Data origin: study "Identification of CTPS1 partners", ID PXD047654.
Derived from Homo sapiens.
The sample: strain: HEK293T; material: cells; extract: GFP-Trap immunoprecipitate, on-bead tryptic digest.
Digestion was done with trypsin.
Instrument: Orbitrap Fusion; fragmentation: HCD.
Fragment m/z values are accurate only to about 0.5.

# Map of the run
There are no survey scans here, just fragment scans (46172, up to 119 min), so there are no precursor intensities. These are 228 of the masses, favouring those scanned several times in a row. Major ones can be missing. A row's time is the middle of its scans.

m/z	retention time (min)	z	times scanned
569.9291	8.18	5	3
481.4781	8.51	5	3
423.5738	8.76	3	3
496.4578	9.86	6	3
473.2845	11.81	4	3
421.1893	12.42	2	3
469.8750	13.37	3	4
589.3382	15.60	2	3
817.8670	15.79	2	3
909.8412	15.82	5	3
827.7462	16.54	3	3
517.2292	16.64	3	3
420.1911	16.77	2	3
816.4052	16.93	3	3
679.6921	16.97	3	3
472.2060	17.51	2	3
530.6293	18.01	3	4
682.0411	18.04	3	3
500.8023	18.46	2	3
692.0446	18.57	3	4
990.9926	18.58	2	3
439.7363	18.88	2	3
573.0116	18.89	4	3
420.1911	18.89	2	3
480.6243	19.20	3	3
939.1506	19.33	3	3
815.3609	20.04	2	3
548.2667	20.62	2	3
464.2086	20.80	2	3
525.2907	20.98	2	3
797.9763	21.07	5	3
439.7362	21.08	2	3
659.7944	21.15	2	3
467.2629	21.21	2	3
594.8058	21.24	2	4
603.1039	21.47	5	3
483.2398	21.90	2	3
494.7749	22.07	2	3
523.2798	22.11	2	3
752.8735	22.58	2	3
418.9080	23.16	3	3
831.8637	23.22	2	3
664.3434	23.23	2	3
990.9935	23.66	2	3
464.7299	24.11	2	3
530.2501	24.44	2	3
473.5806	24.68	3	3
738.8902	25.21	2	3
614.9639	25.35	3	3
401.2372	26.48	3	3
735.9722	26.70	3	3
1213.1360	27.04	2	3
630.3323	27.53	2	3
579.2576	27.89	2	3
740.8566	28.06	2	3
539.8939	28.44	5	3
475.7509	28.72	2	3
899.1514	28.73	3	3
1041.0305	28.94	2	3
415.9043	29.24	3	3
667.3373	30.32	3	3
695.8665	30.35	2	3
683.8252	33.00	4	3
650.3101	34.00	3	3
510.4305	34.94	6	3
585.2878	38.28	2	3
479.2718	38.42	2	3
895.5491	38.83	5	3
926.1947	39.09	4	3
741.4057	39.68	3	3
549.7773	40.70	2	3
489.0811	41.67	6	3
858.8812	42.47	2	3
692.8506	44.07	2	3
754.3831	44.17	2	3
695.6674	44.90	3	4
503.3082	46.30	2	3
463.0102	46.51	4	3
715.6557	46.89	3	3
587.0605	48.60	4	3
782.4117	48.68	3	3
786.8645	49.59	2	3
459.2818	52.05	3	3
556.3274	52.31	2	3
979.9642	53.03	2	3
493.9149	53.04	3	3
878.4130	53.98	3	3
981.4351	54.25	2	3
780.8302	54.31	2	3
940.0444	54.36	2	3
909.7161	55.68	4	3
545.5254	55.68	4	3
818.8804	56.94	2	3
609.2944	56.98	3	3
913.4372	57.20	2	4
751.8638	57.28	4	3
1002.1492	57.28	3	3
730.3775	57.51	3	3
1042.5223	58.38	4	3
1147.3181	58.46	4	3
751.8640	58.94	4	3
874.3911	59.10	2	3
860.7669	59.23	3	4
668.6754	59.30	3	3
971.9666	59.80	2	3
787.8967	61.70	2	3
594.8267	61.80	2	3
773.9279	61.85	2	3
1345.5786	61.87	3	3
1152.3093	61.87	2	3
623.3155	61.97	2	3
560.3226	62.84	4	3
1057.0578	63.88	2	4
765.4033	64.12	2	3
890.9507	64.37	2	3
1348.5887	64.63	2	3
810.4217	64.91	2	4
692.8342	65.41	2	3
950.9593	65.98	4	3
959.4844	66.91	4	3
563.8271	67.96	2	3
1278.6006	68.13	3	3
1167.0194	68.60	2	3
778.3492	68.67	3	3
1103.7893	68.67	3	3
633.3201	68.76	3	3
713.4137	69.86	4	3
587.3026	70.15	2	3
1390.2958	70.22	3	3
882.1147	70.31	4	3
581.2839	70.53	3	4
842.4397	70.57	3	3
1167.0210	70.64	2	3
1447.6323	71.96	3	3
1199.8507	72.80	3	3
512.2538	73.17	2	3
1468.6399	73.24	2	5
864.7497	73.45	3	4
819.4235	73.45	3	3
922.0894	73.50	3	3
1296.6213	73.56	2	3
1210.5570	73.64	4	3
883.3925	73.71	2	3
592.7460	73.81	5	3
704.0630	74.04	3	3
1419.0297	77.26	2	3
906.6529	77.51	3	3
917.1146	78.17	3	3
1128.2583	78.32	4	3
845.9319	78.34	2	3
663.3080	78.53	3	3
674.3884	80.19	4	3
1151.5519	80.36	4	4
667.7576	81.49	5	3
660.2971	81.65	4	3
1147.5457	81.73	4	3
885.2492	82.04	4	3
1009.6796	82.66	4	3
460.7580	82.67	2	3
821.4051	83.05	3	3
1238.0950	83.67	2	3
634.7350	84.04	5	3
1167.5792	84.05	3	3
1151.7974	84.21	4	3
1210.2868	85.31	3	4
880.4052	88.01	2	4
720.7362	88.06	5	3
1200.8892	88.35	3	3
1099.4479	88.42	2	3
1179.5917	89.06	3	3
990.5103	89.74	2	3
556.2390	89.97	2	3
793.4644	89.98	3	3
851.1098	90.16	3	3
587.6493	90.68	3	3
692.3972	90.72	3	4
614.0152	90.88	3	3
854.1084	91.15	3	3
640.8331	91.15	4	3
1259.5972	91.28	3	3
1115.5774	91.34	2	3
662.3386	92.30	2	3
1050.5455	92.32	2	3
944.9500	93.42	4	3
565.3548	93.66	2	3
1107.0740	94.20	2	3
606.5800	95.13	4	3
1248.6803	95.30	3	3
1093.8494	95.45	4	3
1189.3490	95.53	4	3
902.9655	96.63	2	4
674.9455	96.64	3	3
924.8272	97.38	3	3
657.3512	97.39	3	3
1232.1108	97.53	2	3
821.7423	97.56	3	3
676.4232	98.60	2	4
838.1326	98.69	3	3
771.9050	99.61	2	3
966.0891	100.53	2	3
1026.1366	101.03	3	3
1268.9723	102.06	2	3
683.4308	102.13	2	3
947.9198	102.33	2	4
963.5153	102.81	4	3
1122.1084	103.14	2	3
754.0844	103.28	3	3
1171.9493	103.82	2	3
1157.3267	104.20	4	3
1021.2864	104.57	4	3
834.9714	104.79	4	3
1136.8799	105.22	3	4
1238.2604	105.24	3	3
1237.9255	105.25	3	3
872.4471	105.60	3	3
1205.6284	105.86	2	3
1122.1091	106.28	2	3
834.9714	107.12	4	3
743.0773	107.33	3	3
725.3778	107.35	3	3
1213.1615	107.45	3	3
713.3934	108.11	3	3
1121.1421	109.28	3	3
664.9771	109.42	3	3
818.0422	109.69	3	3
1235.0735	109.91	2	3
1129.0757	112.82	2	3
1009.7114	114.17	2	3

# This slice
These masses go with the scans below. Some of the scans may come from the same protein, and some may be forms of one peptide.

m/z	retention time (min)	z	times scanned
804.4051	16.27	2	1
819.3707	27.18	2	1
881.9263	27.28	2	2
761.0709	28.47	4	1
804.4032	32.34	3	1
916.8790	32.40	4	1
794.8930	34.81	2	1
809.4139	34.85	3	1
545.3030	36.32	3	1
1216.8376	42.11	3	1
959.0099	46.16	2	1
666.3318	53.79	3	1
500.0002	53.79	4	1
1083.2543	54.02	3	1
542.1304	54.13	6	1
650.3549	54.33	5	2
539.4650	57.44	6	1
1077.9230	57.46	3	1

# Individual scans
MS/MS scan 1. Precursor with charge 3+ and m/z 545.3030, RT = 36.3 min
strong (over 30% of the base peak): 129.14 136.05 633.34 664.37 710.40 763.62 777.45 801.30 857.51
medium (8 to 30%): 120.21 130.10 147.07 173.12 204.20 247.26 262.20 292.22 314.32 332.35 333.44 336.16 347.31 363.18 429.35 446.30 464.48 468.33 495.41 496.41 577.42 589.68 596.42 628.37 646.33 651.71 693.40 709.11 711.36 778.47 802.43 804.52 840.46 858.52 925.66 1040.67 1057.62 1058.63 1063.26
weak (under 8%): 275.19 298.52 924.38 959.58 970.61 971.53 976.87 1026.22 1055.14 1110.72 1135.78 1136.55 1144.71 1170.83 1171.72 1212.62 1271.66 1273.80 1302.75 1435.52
Putative peptide: KYATLSLFNTYKGK
Assignment confidence: 99%
Next best: nothing close
Source protein: Protein PRRC2C (PRRC2C, Q9Y520)
Fragment annotation:
- 120.21: imm F
- 129.14: y1-H2O
- 136.05: imm Y
- 147.07: y1
- 204.20: y2
- 275.19: b2-NH3
- 292.22: b2
- 314.32: y3-H2O
- 332.35: y3
- 363.18: b3
- 429.35: y7++
- 446.30: b4-H2O
- 495.41: y4
- 496.41: y4 iso1
- 577.42: b5
- 596.42: y5
- 646.33: b6-H2O
- 651.71: b11++
- 664.37: b6
- 693.40: y6-NH3
- 710.40: y6
- 711.36: y6 iso1
- 777.45: b7
- 778.47: b7 iso1
- 840.46: y7-NH3
- 857.51: y7
- 858.52: y7 iso1
- 970.61: y8
- 971.53: y8 iso1
- 1057.62: y9
- 1058.63: y9 iso1
- 1170.83: y10
- 1171.72: y10 iso1
- 1271.66: y11
- 1302.75: b11

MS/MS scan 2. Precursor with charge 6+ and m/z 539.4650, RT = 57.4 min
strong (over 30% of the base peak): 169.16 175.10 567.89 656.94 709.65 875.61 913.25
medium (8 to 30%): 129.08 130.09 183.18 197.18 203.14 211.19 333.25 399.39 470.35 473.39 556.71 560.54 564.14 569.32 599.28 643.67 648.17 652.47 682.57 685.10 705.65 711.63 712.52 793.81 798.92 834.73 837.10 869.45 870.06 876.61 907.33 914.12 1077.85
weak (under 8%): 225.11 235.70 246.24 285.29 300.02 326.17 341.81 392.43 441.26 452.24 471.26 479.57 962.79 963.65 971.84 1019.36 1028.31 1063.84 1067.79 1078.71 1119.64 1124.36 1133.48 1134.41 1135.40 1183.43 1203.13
Putative peptide: MAPVPLDDSNRPASLTKDRLLASTLVHSVK
Assignment confidence: 99%
Next best: nothing close
Source protein: Bcl-2-associated transcription factor 1 (BCLAF1, Q9NYF8)
Fragment annotation:
- 129.08: y1-H2O
- 130.09: y1-NH3
- 175.10: a2
- 203.14: b2
- 235.70: y4++
- 246.24: y2
- 285.29: y5++
- 300.02: b3
- 333.25: y3
- 341.81: y6++
- 392.43: y7++
- 399.39: b4
- 452.24: y4-H2O
- 470.35: y4
- 471.26: y4 iso1
- 556.71: y15+++
- 569.32: y5
- 682.57: y6
- 834.73: y15++
- 837.10: y23+++
- 875.61: y24+++
- 913.25: y25+++

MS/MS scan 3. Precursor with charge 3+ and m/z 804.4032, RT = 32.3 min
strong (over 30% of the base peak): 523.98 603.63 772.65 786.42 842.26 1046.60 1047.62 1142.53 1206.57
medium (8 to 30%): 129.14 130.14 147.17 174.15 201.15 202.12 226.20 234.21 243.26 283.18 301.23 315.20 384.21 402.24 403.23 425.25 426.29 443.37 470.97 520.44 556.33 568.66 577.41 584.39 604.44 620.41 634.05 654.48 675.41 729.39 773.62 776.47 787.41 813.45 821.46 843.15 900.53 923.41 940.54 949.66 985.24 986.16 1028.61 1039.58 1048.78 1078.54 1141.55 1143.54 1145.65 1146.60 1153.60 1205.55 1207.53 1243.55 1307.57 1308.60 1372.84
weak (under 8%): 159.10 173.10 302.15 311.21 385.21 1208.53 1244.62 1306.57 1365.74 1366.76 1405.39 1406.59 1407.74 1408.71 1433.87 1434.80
Putative peptide: AENKGNDPNVNIVPKDGTGWASK
Assignment confidence: 99%
Next best: nothing close
Source protein: Protein PRRC2C (PRRC2C, Q9Y520)
Fragment annotation:
- 129.14: y1-H2O
- 147.17: y1
- 159.10: imm W
- 173.10: a2
- 201.15: b2
- 234.21: y2
- 315.20: b3
- 425.25: b4-H2O
- 443.37: b4
- 470.97: b9++
- 520.44: b10++
- 523.98: y10++
- 577.41: b11++
- 634.05: b12++
- 729.39: b7
- 821.46: y8
- 842.26: y16++
- 923.41: b9-NH3 or b18-H2O++
- 940.54: b9
- 949.66: y9
- 985.24: y19++
- 1028.61: y10-H2O
- 1039.58: b10
- 1046.60: y10
- 1047.62: y10 iso1
- 1145.65: y11
- 1146.60: y11 iso1
- 1153.60: b11
- 1365.74: b13
- 1366.76: b13 iso1
- 1372.84: y13

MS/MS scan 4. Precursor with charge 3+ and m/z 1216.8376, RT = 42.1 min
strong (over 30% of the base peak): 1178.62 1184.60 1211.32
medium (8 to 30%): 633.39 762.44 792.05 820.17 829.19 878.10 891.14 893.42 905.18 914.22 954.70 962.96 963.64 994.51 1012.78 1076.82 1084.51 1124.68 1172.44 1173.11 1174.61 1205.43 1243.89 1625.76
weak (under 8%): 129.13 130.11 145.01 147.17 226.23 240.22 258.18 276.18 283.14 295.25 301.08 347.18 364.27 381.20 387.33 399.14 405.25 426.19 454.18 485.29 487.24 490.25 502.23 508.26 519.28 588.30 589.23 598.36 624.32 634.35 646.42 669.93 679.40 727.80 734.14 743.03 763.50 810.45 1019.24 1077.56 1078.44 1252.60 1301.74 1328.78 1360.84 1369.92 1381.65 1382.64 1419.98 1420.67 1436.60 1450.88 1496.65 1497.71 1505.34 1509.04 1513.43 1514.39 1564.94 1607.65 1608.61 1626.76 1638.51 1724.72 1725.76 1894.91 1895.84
Putative peptide: SGSS[Phospho]PKWTHDKYQGDGIVEDEEETMENNEEK
Assignment confidence: 75%
Next best: SGS[Phospho]SPKWTHDKYQGDGIVEDEEETMENNEEK (20%)
The doubt is over which residue is modified.
Source protein: Bcl-2-associated transcription factor 1 (BCLAF1, Q9NYF8)
Fragment annotation, assuming the first:
- 129.13: y1-H2O
- 147.17: y1
- 258.18: y2-H2O
- 276.18: y2
- 301.08: b4-H3PO4
- 387.33: y3-H2O
- 399.14: b4
- 405.25: y3
- 519.28: y4
- 624.32: b6
- 633.39: y5
- 634.35: y5 iso1
- 646.42: b11++
- 727.80: b12++
- 743.03: b13-H3PO4++
- 762.44: y6
- 763.50: y6 iso1
- 792.05: b13++
- 810.45: b7
- 829.19: b15-H3PO4++
- 878.10: b15++
- 893.42: y7
- 914.22: b17-H3PO4++
- 962.96: b17++
- 994.51: y8
- 1012.78: b18++
- 1084.51: y27+++
- 1184.60: precursor-H3PO4+++
- 1211.32: precursor-H2O+++
- 1243.89: y21++
- 1252.60: y10
- 1360.84: y23-H2O++
- 1381.65: y11
- 1382.64: y11 iso1
- 1436.60: b12-H2O
- 1496.65: y12
- 1497.71: y12 iso1
- 1513.43: y25++
- 1625.76: y13 or y27++
- 1724.72: y14
- 1725.76: y14 iso1
- 1894.91: y16
- 1895.84: y16 iso1

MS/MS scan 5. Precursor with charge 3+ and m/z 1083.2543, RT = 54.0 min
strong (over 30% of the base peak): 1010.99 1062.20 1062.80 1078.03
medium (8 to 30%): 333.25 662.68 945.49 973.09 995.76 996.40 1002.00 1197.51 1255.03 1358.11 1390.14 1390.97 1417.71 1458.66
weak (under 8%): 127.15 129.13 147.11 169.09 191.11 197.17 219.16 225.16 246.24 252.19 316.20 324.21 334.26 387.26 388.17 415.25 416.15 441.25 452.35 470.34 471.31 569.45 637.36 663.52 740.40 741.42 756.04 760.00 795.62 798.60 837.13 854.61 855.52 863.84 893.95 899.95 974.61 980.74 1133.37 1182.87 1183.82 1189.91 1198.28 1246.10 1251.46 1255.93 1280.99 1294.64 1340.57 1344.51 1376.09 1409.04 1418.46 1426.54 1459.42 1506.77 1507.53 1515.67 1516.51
Relative to scan 2, this peptide measures about 15.99 Da heavier. Recurring here: scan 2's y3, y4 and y5. Shifted by that mass: that scan's b2 to 219.16, b4 to 415.25.
Putative peptide: M[Oxidation]APVPLDDSNRPASLTKDRLLASTLVHSVK
Assignment confidence: 90%
Next best: nothing close
Source protein: Bcl-2-associated transcription factor 1 (BCLAF1, Q9NYF8)
Fragment annotation:
- 129.13: y1-H2O
- 147.11: y1
- 191.11: a2
- 219.16: b2
- 333.25: y3
- 387.26: a4
- 415.25: b4
- 416.15: b4 iso1
- 452.35: y4-H2O
- 470.34: y4
- 569.45: y5
- 662.68: y12++
- 740.40: b7
- 741.42: b7 iso1
- 798.60: y22+++
- 855.52: b8
- 945.49: y26+++
- 995.76: b28-H2O+++
- 1002.00: b28+++
- 1010.99: y28+++
- 1189.91: b22++
- 1197.51: y22++
- 1255.03: y23++
- 1390.14: b26++
- 1417.71: y26++
- 1458.66: b27++
- 1515.67: y28++

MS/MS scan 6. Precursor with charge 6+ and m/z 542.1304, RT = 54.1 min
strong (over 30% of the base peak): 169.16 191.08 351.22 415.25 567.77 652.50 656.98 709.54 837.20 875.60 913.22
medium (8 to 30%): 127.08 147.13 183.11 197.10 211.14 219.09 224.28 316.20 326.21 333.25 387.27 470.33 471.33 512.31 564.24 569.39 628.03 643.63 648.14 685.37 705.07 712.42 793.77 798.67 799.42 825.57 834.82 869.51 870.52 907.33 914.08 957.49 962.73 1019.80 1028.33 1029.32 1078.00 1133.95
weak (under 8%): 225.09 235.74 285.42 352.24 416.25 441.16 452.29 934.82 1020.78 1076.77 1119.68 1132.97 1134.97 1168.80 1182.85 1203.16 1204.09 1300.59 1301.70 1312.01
The same neutral mass as scan 5, in a different charge state and at about the same time. The peaks in common include that scan's b2, b4, y1, y3, y4, y5 and y22+++.
Putative peptide: M[Oxidation]APVPLDDSNRPASLTKDRLLASTLVHSVK
Assignment confidence: 99%
Next best: nothing close
Source protein: Bcl-2-associated transcription factor 1 (BCLAF1, Q9NYF8)
Fragment annotation:
- 147.13: y1
- 191.08: a2
- 219.09: b2
- 235.74: y4++
- 285.42: y5++
- 316.20: b3
- 333.25: y3
- 387.27: a4
- 415.25: b4
- 416.25: b4 iso1
- 452.29: y4-H2O
- 470.33: y4
- 471.33: y4 iso1
- 512.31: b5
- 569.39: y5
- 712.42: a7
- 793.77: b22+++
- 798.67: y22+++
- 825.57: y15-H2O++
- 834.82: y15++
- 837.20: y23+++
- 875.60: y24+++
- 913.22: y25+++
- 934.82: y17++

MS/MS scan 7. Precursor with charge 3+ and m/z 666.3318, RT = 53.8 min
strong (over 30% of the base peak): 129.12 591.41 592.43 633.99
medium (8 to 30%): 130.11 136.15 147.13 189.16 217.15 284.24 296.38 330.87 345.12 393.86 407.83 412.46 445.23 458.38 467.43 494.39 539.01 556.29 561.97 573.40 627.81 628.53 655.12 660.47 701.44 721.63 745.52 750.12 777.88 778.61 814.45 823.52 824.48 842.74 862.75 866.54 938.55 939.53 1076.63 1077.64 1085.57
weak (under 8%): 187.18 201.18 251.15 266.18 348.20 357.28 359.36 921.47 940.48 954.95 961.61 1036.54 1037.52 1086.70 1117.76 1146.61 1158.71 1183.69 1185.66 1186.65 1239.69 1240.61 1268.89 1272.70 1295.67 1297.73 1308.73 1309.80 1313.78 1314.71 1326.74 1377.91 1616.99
Putative peptide: SEKLKDLFDYS[Phospho]PPLHK
Assignment confidence: 99%
Next best: nothing close
Source protein: Bcl-2-associated transcription factor 1 (BCLAF1, Q9NYF8)
Fragment annotation:
- 129.12: y1-H2O
- 136.15: imm Y
- 147.13: y1
- 189.16: a2
- 217.15: b2
- 266.18: y2-H2O
- 284.24: y2
- 296.38: y5++
- 330.87: y6-H3PO4++
- 345.12: b3
- 407.83: b7++
- 412.46: y7-H3PO4++
- 458.38: b4
- 494.39: y4
- 539.01: b9++
- 573.40: y5-H2O
- 591.41: y5
- 633.99: precursor-H3PO4+++
- 655.12: b11-H3PO4++
- 660.47: y6-H3PO4
- 701.44: b6
- 721.63: y12-H3PO4++
- 814.45: b7
- 823.52: y7-H3PO4
- 824.48: y7-H3PO4 iso1
- 921.47: y7
- 938.55: y8-H3PO4
- 939.53: y8-H3PO4 iso1
- 961.61: b8
- 1036.54: y8
- 1037.52: y8 iso1
- 1076.63: b9
- 1085.57: y9-H3PO4
- 1086.70: y9-H3PO4 iso1
- 1183.69: y9
- 1239.69: b10
- 1240.61: b10 iso1
- 1308.73: b11-H3PO4
- 1309.80: b11-H3PO4 iso1
- 1313.78: y11-H3PO4

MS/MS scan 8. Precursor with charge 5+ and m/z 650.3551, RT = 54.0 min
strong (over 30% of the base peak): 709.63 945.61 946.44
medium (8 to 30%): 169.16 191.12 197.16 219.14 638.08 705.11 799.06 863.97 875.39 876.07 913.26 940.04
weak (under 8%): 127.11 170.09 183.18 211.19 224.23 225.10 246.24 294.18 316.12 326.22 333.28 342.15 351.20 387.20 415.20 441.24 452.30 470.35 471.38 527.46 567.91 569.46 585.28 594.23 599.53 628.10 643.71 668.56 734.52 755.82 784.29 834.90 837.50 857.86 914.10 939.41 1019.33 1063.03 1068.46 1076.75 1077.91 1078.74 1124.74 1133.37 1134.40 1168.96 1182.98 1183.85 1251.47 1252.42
The same neutral mass as scan 6, in a different charge state and at about the same time. Shared peaks include scan 6's b2, b4, y3, y4, y5, y24+++ and y25+++.
Putative peptide: M[Oxidation]APVPLDDSNRPASLTKDRLLASTLVHSVK
Assignment confidence: 99%
Next best: nothing close
Source protein: Bcl-2-associated transcription factor 1 (BCLAF1, Q9NYF8)
Fragment annotation:
- 191.12: a2
- 219.14: b2
- 333.28: y3
- 415.20: b4
- 470.35: y4
- 471.38: y4 iso1
- 569.46: y5
- 734.52: b14++
- 837.50: b8-H2O
- 875.39: y24+++
- 913.26: y25+++
- 945.61: y26+++

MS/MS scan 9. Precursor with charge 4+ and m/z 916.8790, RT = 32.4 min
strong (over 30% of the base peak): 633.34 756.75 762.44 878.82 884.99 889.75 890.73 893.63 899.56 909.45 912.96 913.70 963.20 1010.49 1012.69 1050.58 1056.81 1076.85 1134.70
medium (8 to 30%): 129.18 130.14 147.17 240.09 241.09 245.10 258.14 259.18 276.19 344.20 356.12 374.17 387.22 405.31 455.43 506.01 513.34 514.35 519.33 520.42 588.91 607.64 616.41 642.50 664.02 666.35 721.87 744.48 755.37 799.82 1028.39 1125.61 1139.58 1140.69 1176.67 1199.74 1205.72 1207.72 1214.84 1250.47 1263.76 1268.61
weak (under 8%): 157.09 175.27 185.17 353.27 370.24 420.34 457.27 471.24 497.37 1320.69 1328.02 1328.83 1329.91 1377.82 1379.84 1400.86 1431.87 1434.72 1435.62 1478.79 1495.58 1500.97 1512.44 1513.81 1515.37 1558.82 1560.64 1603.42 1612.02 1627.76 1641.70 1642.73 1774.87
Putative peptide: SGSS[Phospho]PKWTHDKYQGDGIVEDEEETM[Oxidation]ENNEEK
Assignment confidence: 70%
Next best: SGS[Phospho]SPKWTHDKYQGDGIVEDEEETM[Oxidation]ENNEEK (10%); S[Phospho]GSSPKWTHDKYQGDGIVEDEEETM[Oxidation]ENNEEK (5%)
The doubt is over which residue is modified.
Source protein: Bcl-2-associated transcription factor 1 (BCLAF1, Q9NYF8)
Fragment annotation, assuming the first:
- 129.18: y1-H2O
- 147.17: y1
- 258.14: y2-H2O
- 259.18: y2-NH3
- 276.19: y2
- 387.22: y3-H2O
- 405.31: y3
- 455.43: y7++
- 506.01: y8++
- 519.33: y4
- 616.41: y5-NH3
- 633.34: y5
- 642.50: b17+++
- 744.48: y6-H2O
- 756.75: b20+++ or y12++
- 762.44: y6
- 799.82: b21+++
- 909.45: y7
- 963.20: b17++
- 1010.49: y8
- 1012.69: b18++
- 1028.39: b19-H3PO4++
- 1076.85: b19++
- 1125.61: b20-H2O++
- 1134.70: b20++
- 1139.58: y9
- 1140.69: y9 iso1
- 1214.84: b22-H3PO4++
- 1250.47: y10-H2O
- 1263.76: b22++
- 1268.61: y10
- 1328.02: b23++
- 1377.82: y23++
- 1495.58: y12-NH3
- 1641.70: y13
- 1642.73: y13 iso1

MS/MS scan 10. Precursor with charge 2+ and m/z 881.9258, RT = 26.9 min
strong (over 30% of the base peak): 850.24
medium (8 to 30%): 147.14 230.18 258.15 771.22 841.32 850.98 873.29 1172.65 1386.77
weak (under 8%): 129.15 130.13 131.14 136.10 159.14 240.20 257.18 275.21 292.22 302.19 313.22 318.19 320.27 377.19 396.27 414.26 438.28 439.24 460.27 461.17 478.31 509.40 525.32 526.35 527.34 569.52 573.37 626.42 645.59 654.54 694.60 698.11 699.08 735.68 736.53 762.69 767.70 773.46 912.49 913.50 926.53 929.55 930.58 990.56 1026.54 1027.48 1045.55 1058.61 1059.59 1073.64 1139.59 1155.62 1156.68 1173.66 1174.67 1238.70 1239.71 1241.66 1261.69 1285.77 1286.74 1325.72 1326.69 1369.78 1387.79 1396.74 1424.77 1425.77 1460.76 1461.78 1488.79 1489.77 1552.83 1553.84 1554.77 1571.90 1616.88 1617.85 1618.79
Putative peptide: SAAM[Oxidation]TLNERFTSYQK
Assignment confidence: 99%
Next best: nothing close
Source protein: Bcl-2-associated transcription factor 1 (BCLAF1, Q9NYF8)
Fragment annotation:
- 129.15: y1-H2O
- 136.10: imm Y
- 147.14: y1
- 159.14: b2
- 230.18: b3
- 257.18: y2-H2O
- 258.15: y2-NH3
- 275.21: y2
- 377.19: b4
- 438.28: y3
- 439.24: y3 iso1
- 460.27: b5-H2O
- 461.17: b5-H2O iso1
- 525.32: y4
- 526.35: y4 iso1
- 573.37: b6-H2O
- 626.42: y5
- 773.46: y6
- 873.29: precursor-H2O++
- 929.55: y7
- 930.58: y7 iso1
- 990.56: b9
- 1058.61: y8
- 1059.59: y8 iso1
- 1155.62: y9-NH3
- 1156.68: y9-NH3 iso1
- 1172.65: y9
- 1173.66: y9 iso1
- 1238.70: b11
- 1239.71: b11 iso1
- 1285.77: y10
- 1286.74: y10 iso1
- 1325.72: b12
- 1326.69: b12 iso1
- 1369.78: y11-NH3
- 1386.77: y11
- 1387.79: y11 iso1
- 1460.76: a13
- 1488.79: b13
- 1489.77: b13 iso1
- 1616.88: b14

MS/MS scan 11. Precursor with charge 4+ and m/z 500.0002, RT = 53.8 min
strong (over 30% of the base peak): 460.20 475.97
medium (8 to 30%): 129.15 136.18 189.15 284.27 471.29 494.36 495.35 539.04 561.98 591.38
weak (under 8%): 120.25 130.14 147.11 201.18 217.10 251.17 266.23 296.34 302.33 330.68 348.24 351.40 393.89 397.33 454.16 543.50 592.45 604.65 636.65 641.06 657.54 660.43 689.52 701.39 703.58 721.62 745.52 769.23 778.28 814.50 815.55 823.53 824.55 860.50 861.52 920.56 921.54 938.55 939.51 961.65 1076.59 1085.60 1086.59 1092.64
The same neutral mass as scan 7, in a different charge state and at about the same time. The peaks in common include that scan's b8, b9, b9++, y1, y2, y4, y5 and y5++.
Putative peptide: SEKLKDLFDYS[Phospho]PPLHK
Assignment confidence: 99%
Next best: nothing close
Source protein: Bcl-2-associated transcription factor 1 (BCLAF1, Q9NYF8)
Fragment annotation:
- 120.25: imm F
- 129.15: y1-H2O
- 136.18: imm Y
- 147.11: y1
- 189.15: a2
- 217.10: b2
- 266.23: y2-H2O
- 284.27: y2
- 296.34: y5++
- 330.68: y6-H3PO4++
- 351.40: b6++
- 397.33: y3
- 471.29: y11+++
- 475.97: precursor-H3PO4++++
- 494.36: y4
- 495.35: y4 iso1
- 539.04: b9++
- 543.50: y9-H3PO4++
- 561.98: y14-H3PO4+++
- 591.38: y5
- 657.54: y11-H3PO4++
- 660.43: y6-H3PO4
- 701.39: b6
- 703.58: b12-H3PO4++
- 721.62: y12-H3PO4++
- 814.50: b7
- 823.53: y7-H3PO4
- 824.55: y7-H3PO4 iso1
- 938.55: y8-H3PO4
- 939.51: y8-H3PO4 iso1
- 961.65: b8
- 1076.59: b9
- 1085.60: y9-H3PO4
- 1086.59: y9-H3PO4 iso1

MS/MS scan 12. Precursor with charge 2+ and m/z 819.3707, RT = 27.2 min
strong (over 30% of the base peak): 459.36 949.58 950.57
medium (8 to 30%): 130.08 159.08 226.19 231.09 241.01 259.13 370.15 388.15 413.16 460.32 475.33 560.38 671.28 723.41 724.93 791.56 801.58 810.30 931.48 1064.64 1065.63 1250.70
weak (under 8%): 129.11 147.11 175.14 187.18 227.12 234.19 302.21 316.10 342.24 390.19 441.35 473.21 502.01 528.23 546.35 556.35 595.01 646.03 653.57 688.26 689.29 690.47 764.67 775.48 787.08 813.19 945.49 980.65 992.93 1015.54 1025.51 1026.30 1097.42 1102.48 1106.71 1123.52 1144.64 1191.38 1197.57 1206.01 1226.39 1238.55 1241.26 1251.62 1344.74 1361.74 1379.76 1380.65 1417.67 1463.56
Putative peptide: EEEWDPEYTPKSK
Assignment confidence: 99%
Next best: nothing close
Source protein: Bcl-2-associated transcription factor 1 (BCLAF1, Q9NYF8) (or a close relative)
Fragment annotation:
- 129.11: y1-H2O
- 130.08: y1-NH3
- 147.11: y1
- 159.08: imm W
- 231.09: a2
- 234.19: y2
- 241.01: b2-H2O
- 259.13: b2
- 370.15: b3-H2O
- 388.15: b3
- 441.35: y4-H2O
- 459.36: y4
- 460.32: y4 iso1
- 475.33: y8++
- 546.35: a4
- 556.35: b4-H2O
- 560.38: y5
- 671.28: b5-H2O
- 689.29: b5
- 723.41: y6
- 810.30: precursor-H2O++
- 931.48: y8-H2O
- 949.58: y8
- 950.57: y8 iso1
- 1064.64: y9
- 1065.63: y9 iso1
- 1250.70: y10
- 1251.62: y10 iso1
- 1361.74: y11-H2O
- 1379.76: y11
- 1380.65: y11 iso1

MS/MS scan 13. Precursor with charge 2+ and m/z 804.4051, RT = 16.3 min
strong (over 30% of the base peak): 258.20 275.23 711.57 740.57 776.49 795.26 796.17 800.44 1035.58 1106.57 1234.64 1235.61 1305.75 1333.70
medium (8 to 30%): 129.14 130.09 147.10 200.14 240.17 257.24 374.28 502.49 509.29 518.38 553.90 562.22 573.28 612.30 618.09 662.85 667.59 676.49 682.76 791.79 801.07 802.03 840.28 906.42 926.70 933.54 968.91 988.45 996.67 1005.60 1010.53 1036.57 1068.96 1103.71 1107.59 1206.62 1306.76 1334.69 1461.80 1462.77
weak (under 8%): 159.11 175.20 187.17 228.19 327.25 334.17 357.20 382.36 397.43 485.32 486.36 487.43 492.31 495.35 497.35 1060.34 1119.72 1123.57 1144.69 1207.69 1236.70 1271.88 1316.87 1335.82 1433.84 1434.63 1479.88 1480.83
Putative peptide: ADFIRESSEAQVQK
Assignment confidence: 99%
Next best: nothing close
Source protein: Protein PRRC2C (PRRC2C, Q9Y520)
Fragment annotation:
- 129.14: y1-H2O
- 147.10: y1
- 159.11: a2
- 187.17: b2
- 257.24: y2-H2O
- 258.20: y2-NH3
- 275.23: y2
- 334.17: b3
- 357.20: y3-NH3
- 374.28: y3
- 485.32: y4-NH3
- 502.49: y4
- 518.38: b9++
- 553.90: b10++
- 573.28: y5
- 618.09: b11++
- 667.59: b12++
- 711.57: y12++
- 795.26: precursor-H2O++
- 906.42: b8
- 988.45: y9-NH3
- 1005.60: y9
- 1035.58: b9
- 1036.57: b9 iso1
- 1106.57: b10
- 1107.59: b10 iso1
- 1144.69: y10-NH3
- 1206.62: a11
- 1234.64: b11
- 1235.61: b11 iso1
- 1333.70: b12
- 1334.69: b12 iso1
- 1433.84: a13
- 1461.80: b13
- 1462.77: b13 iso1

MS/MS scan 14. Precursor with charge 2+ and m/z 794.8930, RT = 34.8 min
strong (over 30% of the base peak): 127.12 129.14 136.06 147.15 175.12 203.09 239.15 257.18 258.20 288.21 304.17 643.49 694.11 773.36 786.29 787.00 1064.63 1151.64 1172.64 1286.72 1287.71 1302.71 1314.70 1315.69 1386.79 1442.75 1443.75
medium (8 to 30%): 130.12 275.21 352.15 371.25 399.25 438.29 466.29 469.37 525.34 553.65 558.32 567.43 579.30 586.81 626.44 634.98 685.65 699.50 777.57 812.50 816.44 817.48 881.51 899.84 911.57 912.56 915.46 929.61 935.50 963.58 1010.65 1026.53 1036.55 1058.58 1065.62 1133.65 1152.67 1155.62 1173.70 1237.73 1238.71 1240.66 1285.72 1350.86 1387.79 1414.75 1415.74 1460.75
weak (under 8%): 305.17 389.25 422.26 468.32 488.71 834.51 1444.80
Relative to scan 10, this peptide measures about 174.07 Da lighter. Shared peaks include that scan's y4, y5, y6, y7, y8, y9, y10 and y11. Shifted by that mass: scan 10's b4 to 203.09 (b2 here), b9 to 816.44 (b7 here), b11 to 1064.63 (b9 here), b12 to 1151.64 (b10 here), b13 to 1314.70 (b11 here).
Putative peptide: AMTLNERFTSYQK
Assignment confidence: 99%
Next best: nothing close
Source protein: Bcl-2-associated transcription factor 1 (BCLAF1, Q9NYF8)
Fragment annotation:
- 129.14: y1-H2O
- 136.06: imm Y
- 147.15: y1
- 175.12: a2
- 203.09: b2
- 257.18: y2-H2O
- 258.20: y2-NH3
- 275.21: y2
- 304.17: b3
- 389.25: a4
- 399.25: b4-H2O
- 438.29: y3
- 525.34: y4
- 586.81: y9++
- 626.44: y5
- 643.49: y10++
- 694.11: y11++
- 773.36: y6
- 786.29: precursor-H2O++
- 816.44: b7
- 817.48: b7 iso1
- 911.57: y7-H2O
- 912.56: y7-NH3
- 929.61: y7
- 935.50: a8
- 963.58: b8
- 1036.55: a9
- 1058.58: y8
- 1064.63: b9
- 1065.62: b9 iso1
- 1133.65: b10-H2O
- 1151.64: b10
- 1152.67: b10 iso1
- 1155.62: y9-NH3
- 1172.64: y9
- 1173.70: y9 iso1
- 1285.72: y10
- 1314.70: b11
- 1315.69: b11 iso1
- 1386.79: y11
- 1387.79: y11 iso1
- 1414.75: a12
- 1442.75: b12
- 1443.75: b12 iso1

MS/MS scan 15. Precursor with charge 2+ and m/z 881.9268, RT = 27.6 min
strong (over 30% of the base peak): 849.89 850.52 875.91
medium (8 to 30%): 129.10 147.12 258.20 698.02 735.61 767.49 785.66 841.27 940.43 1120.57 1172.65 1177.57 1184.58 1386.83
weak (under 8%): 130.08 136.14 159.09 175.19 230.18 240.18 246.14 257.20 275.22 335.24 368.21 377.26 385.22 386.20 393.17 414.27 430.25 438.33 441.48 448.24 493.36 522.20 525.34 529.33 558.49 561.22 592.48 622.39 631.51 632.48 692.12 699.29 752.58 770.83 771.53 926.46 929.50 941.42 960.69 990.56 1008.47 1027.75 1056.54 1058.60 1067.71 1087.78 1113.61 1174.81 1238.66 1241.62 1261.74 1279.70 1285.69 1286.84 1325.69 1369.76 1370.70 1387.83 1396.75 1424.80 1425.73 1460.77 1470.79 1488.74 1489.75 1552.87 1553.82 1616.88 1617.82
Same precursor as scan 10. Recurring here: that scan's y2, y3, y4, y7, y8, y9, y10 and y11.
Putative peptide: SAAM[Oxidation]TLNERFTSYQK
Assignment confidence: 99%
Next best: nothing close
Source protein: Bcl-2-associated transcription factor 1 (BCLAF1, Q9NYF8)
Fragment annotation:
- 129.10: y1-H2O
- 136.14: imm Y
- 147.12: y1
- 159.09: b2
- 230.18: b3
- 257.20: y2-H2O
- 258.20: y2-NH3
- 275.22: y2
- 377.26: b4
- 438.33: y3
- 525.34: y4
- 767.49: y12++
- 929.50: y7
- 990.56: b9
- 1058.60: y8
- 1120.57: b10-NH3
- 1172.65: y9
- 1238.66: b11
- 1285.69: y10
- 1286.84: y10 iso1
- 1325.69: b12
- 1369.76: y11-NH3
- 1370.70: y11-NH3 iso1
- 1386.83: y11
- 1387.83: y11 iso1
- 1460.77: a13
- 1470.79: b13-H2O
- 1488.74: b13
- 1489.75: b13 iso1
- 1616.88: b14
- 1617.82: b14 iso1

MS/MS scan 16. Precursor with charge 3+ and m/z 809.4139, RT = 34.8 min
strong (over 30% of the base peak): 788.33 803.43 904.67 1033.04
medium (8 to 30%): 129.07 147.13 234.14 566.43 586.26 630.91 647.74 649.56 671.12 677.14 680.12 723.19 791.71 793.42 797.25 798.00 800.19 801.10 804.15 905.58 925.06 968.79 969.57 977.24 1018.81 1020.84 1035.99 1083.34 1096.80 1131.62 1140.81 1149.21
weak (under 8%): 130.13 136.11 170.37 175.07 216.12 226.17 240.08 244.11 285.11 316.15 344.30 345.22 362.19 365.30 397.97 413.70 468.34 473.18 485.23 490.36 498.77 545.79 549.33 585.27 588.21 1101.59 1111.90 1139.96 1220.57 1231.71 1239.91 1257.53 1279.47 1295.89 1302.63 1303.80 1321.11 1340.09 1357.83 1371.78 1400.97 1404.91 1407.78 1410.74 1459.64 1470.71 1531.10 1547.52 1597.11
Putative peptide: QRAEVLQSTQRFFSEQQQSK picked at isotope +1
Assignment confidence: 98%
Next best: nothing close
Source protein: Protein PRRC2C (PRRC2C, Q9Y520)
Fragment annotation:
- 129.07: y1-H2O
- 147.13: y1
- 216.12: y2-H2O
- 234.14: y2
- 285.11: b2
- 344.30: y3-H2O
- 362.19: y3
- 468.34: b4-NH3
- 473.18: y4-NH3
- 485.23: b4
- 490.36: y4
- 566.43: b5-H2O
- 647.74: y16+++
- 649.56: b11++
- 723.19: b12++
- 803.43: precursor-H2O+++
- 904.67: b15++
- 968.79: b16++
- 1035.99: y17++
- 1096.80: b18++
- 1149.21: y19++

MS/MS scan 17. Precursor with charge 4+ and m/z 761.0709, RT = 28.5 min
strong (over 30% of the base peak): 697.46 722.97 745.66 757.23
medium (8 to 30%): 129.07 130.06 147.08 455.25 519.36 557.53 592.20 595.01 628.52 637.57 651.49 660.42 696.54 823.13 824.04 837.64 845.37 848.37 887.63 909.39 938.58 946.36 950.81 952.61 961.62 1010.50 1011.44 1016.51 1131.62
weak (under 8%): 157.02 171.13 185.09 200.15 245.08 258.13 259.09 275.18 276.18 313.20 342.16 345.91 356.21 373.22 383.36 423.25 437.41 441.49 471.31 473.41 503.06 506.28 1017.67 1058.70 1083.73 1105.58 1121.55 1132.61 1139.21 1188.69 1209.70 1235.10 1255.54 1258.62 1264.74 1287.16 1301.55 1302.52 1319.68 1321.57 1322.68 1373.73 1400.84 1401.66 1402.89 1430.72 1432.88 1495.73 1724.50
Putative peptide: WTHDKYQGDGIVEDEEETM[Oxidation]ENNEEK
Assignment confidence: 99%
Next best: nothing close
Source protein: Bcl-2-associated transcription factor 1 (BCLAF1, Q9NYF8)
Fragment annotation:
- 129.07: y1-H2O
- 147.08: y1
- 258.13: y2-H2O
- 259.09: y2-NH3
- 455.25: y7++
- 519.36: y4
- 592.20: b15+++
- 595.01: b10++
- 651.49: b11++
- 823.13: b14++
- 887.63: b15++
- 909.39: y7
- 1010.50: y8
- 1011.44: y8 iso1
- 1016.51: b8 or b17++
- 1121.55: y9-H2O
- 1131.62: b9 or b19-H2O++
- 1188.69: b10
- 1301.55: b11
- 1302.52: b11 iso1
- 1400.84: b12
- 1401.66: b12 iso1

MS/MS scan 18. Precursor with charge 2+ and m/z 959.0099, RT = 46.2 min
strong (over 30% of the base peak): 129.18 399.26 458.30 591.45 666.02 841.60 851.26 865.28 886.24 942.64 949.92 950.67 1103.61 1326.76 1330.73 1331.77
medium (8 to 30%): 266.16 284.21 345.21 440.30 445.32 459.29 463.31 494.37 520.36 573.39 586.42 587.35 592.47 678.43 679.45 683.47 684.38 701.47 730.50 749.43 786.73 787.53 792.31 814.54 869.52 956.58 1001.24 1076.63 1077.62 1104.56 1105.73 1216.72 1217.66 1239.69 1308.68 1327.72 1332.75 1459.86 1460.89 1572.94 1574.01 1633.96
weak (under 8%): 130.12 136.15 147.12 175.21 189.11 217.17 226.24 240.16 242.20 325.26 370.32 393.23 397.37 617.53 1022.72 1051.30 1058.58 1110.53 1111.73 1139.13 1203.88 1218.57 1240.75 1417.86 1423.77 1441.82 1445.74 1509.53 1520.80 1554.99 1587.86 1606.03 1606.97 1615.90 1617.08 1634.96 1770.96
Compared with scan 11, this peptide measures about 79.97 Da lighter. The peaks in common include that scan's b6, b7, b9, y1, y2, y3, y4 and y5.
Putative peptide: SEKLKDLFDYSPPLHK
Assignment confidence: 99%
Next best: nothing close
Source protein: Bcl-2-associated transcription factor 1 (BCLAF1, Q9NYF8)
Fragment annotation:
- 129.18: y1-H2O
- 136.15: imm Y
- 147.12: y1
- 189.11: a2
- 217.17: b2
- 266.16: y2-H2O
- 284.21: y2
- 345.21: b3
- 397.37: y3
- 440.30: b4-H2O
- 458.30: b4
- 459.29: b4 iso1
- 494.37: y4
- 573.39: y5-H2O
- 586.42: b5
- 591.45: y5
- 592.47: y5 iso1
- 678.43: y6
- 679.45: y6 iso1
- 683.47: b6-H2O
- 701.47: b6
- 730.50: y12++
- 814.54: b7
- 841.60: y7
- 851.26: y14++
- 886.24: b15++
- 949.92: precursor-H2O++
- 956.58: y8
- 1058.58: b9-H2O
- 1076.63: b9
- 1077.62: b9 iso1
- 1103.61: y9
- 1104.56: y9 iso1
- 1216.72: y10
- 1217.66: y10 iso1
- 1239.69: b10
- 1240.75: b10 iso1
- 1308.68: b11-H2O
- 1326.76: b11
- 1327.72: b11 iso1
- 1331.77: y11
- 1332.75: y11 iso1
- 1423.77: b12
- 1441.82: y12-H2O
- 1459.86: y12
- 1460.89: y12 iso1
- 1520.80: b13
- 1554.99: y13-H2O
- 1572.94: y13
- 1574.01: y13 iso1
- 1606.03: a14
- 1615.90: b14-H2O
- 1633.96: b14
- 1634.96: b14 iso1
- 1770.96: b15

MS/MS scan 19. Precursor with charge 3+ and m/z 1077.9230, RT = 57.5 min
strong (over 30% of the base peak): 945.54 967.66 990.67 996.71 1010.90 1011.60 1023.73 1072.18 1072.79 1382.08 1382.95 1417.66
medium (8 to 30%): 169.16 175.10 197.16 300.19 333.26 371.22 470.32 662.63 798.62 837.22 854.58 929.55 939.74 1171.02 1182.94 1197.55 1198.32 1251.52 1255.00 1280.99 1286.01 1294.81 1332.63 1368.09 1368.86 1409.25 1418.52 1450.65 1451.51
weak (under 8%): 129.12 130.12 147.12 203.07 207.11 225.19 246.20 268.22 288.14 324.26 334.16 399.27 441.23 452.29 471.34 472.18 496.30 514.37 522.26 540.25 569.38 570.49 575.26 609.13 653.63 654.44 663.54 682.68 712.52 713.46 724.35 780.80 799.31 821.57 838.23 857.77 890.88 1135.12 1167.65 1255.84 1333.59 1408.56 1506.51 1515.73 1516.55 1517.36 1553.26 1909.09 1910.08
Same neutral mass as scan 2, in a different charge state and at about the same time. Recurring here: scan 2's b2, b3, b4, y2, y3, y4, y5 and y23+++.
Putative peptide: MAPVPLDDSNRPASLTKDRLLASTLVHSVK
Assignment confidence: 99%
Next best: nothing close
Source protein: Bcl-2-associated transcription factor 1 (BCLAF1, Q9NYF8)
Fragment annotation:
- 129.12: y1-H2O
- 130.12: y1-NH3
- 147.12: y1
- 175.10: a2
- 203.07: b2
- 246.20: y2
- 300.19: b3
- 333.26: y3
- 371.22: a4
- 399.27: b4
- 452.29: y4-H2O
- 470.32: y4
- 496.30: b5
- 569.38: y5
- 662.63: y12++
- 724.35: b7
- 798.62: y22+++
- 821.57: b8-H2O
- 837.22: y23+++
- 945.54: y26+++
- 967.66: b27+++
- 1010.90: y28+++
- 1072.18: precursor-H2O+++
- 1167.65: y11
- 1197.55: y22++
- 1255.00: y23++
- 1332.63: b25++
- 1382.08: b26++
- 1417.66: y26++
- 1450.65: b27++
- 1515.73: y28++
- 1909.09: b18
- 1910.08: b18 iso1

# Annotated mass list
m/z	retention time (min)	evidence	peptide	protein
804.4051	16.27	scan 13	ADFIRESSEAQVQK	PRRC2C
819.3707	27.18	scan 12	EEEWDPEYTPKSK	BCLAF1 (or a close relative)
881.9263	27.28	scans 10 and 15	SAAM[Oxidation]TLNERFTSYQK	BCLAF1
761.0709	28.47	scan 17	WTHDKYQGDGIVEDEEETM[Oxidation]ENNEEK	BCLAF1
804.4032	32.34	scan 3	AENKGNDPNVNIVPKDGTGWASK	PRRC2C
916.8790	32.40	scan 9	SGSS[Phospho]PKWTHDKYQGDGIVEDEEETM[Oxidation]ENNEEK (site uncertain)	BCLAF1
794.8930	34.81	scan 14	AMTLNERFTSYQK	BCLAF1
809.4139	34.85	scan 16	QRAEVLQSTQRFFSEQQQSK picked at isotope +1	PRRC2C
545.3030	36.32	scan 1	KYATLSLFNTYKGK	PRRC2C
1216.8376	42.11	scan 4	SGSS[Phospho]PKWTHDKYQGDGIVEDEEETMENNEEK (site uncertain)	BCLAF1
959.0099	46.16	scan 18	SEKLKDLFDYSPPLHK	BCLAF1
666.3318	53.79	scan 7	SEKLKDLFDYS[Phospho]PPLHK	BCLAF1
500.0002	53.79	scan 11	SEKLKDLFDYS[Phospho]PPLHK	BCLAF1
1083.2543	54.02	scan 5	M[Oxidation]APVPLDDSNRPASLTKDRLLASTLVHSVK	BCLAF1
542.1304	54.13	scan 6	M[Oxidation]APVPLDDSNRPASLTKDRLLASTLVHSVK	BCLAF1
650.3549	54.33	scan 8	M[Oxidation]APVPLDDSNRPASLTKDRLLASTLVHSVK	BCLAF1
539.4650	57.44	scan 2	MAPVPLDDSNRPASLTKDRLLASTLVHSVK	BCLAF1
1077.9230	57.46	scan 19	MAPVPLDDSNRPASLTKDRLLASTLVHSVK	BCLAF1

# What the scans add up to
- Scans 1, 3, 13 and 16: 4 peptides of Protein PRRC2C (PRRC2C, Q9Y520). These scans cover residues 16-29, 65-87, 860-873 and 2813-2832 of its 2896 residues.
- Scans 2, 4, 5, 6, 7, 8, 9, 10, 11, 12, 14, 15, 17, 18 and 19: 7 peptides of Bcl-2-associated transcription factor 1 (BCLAF1, Q9NYF8). These scans cover residues 502-517, 551-580, 623-637, 832-844 and 881-911 of its 920 residues. 1 of the peptides could also come from a close relative.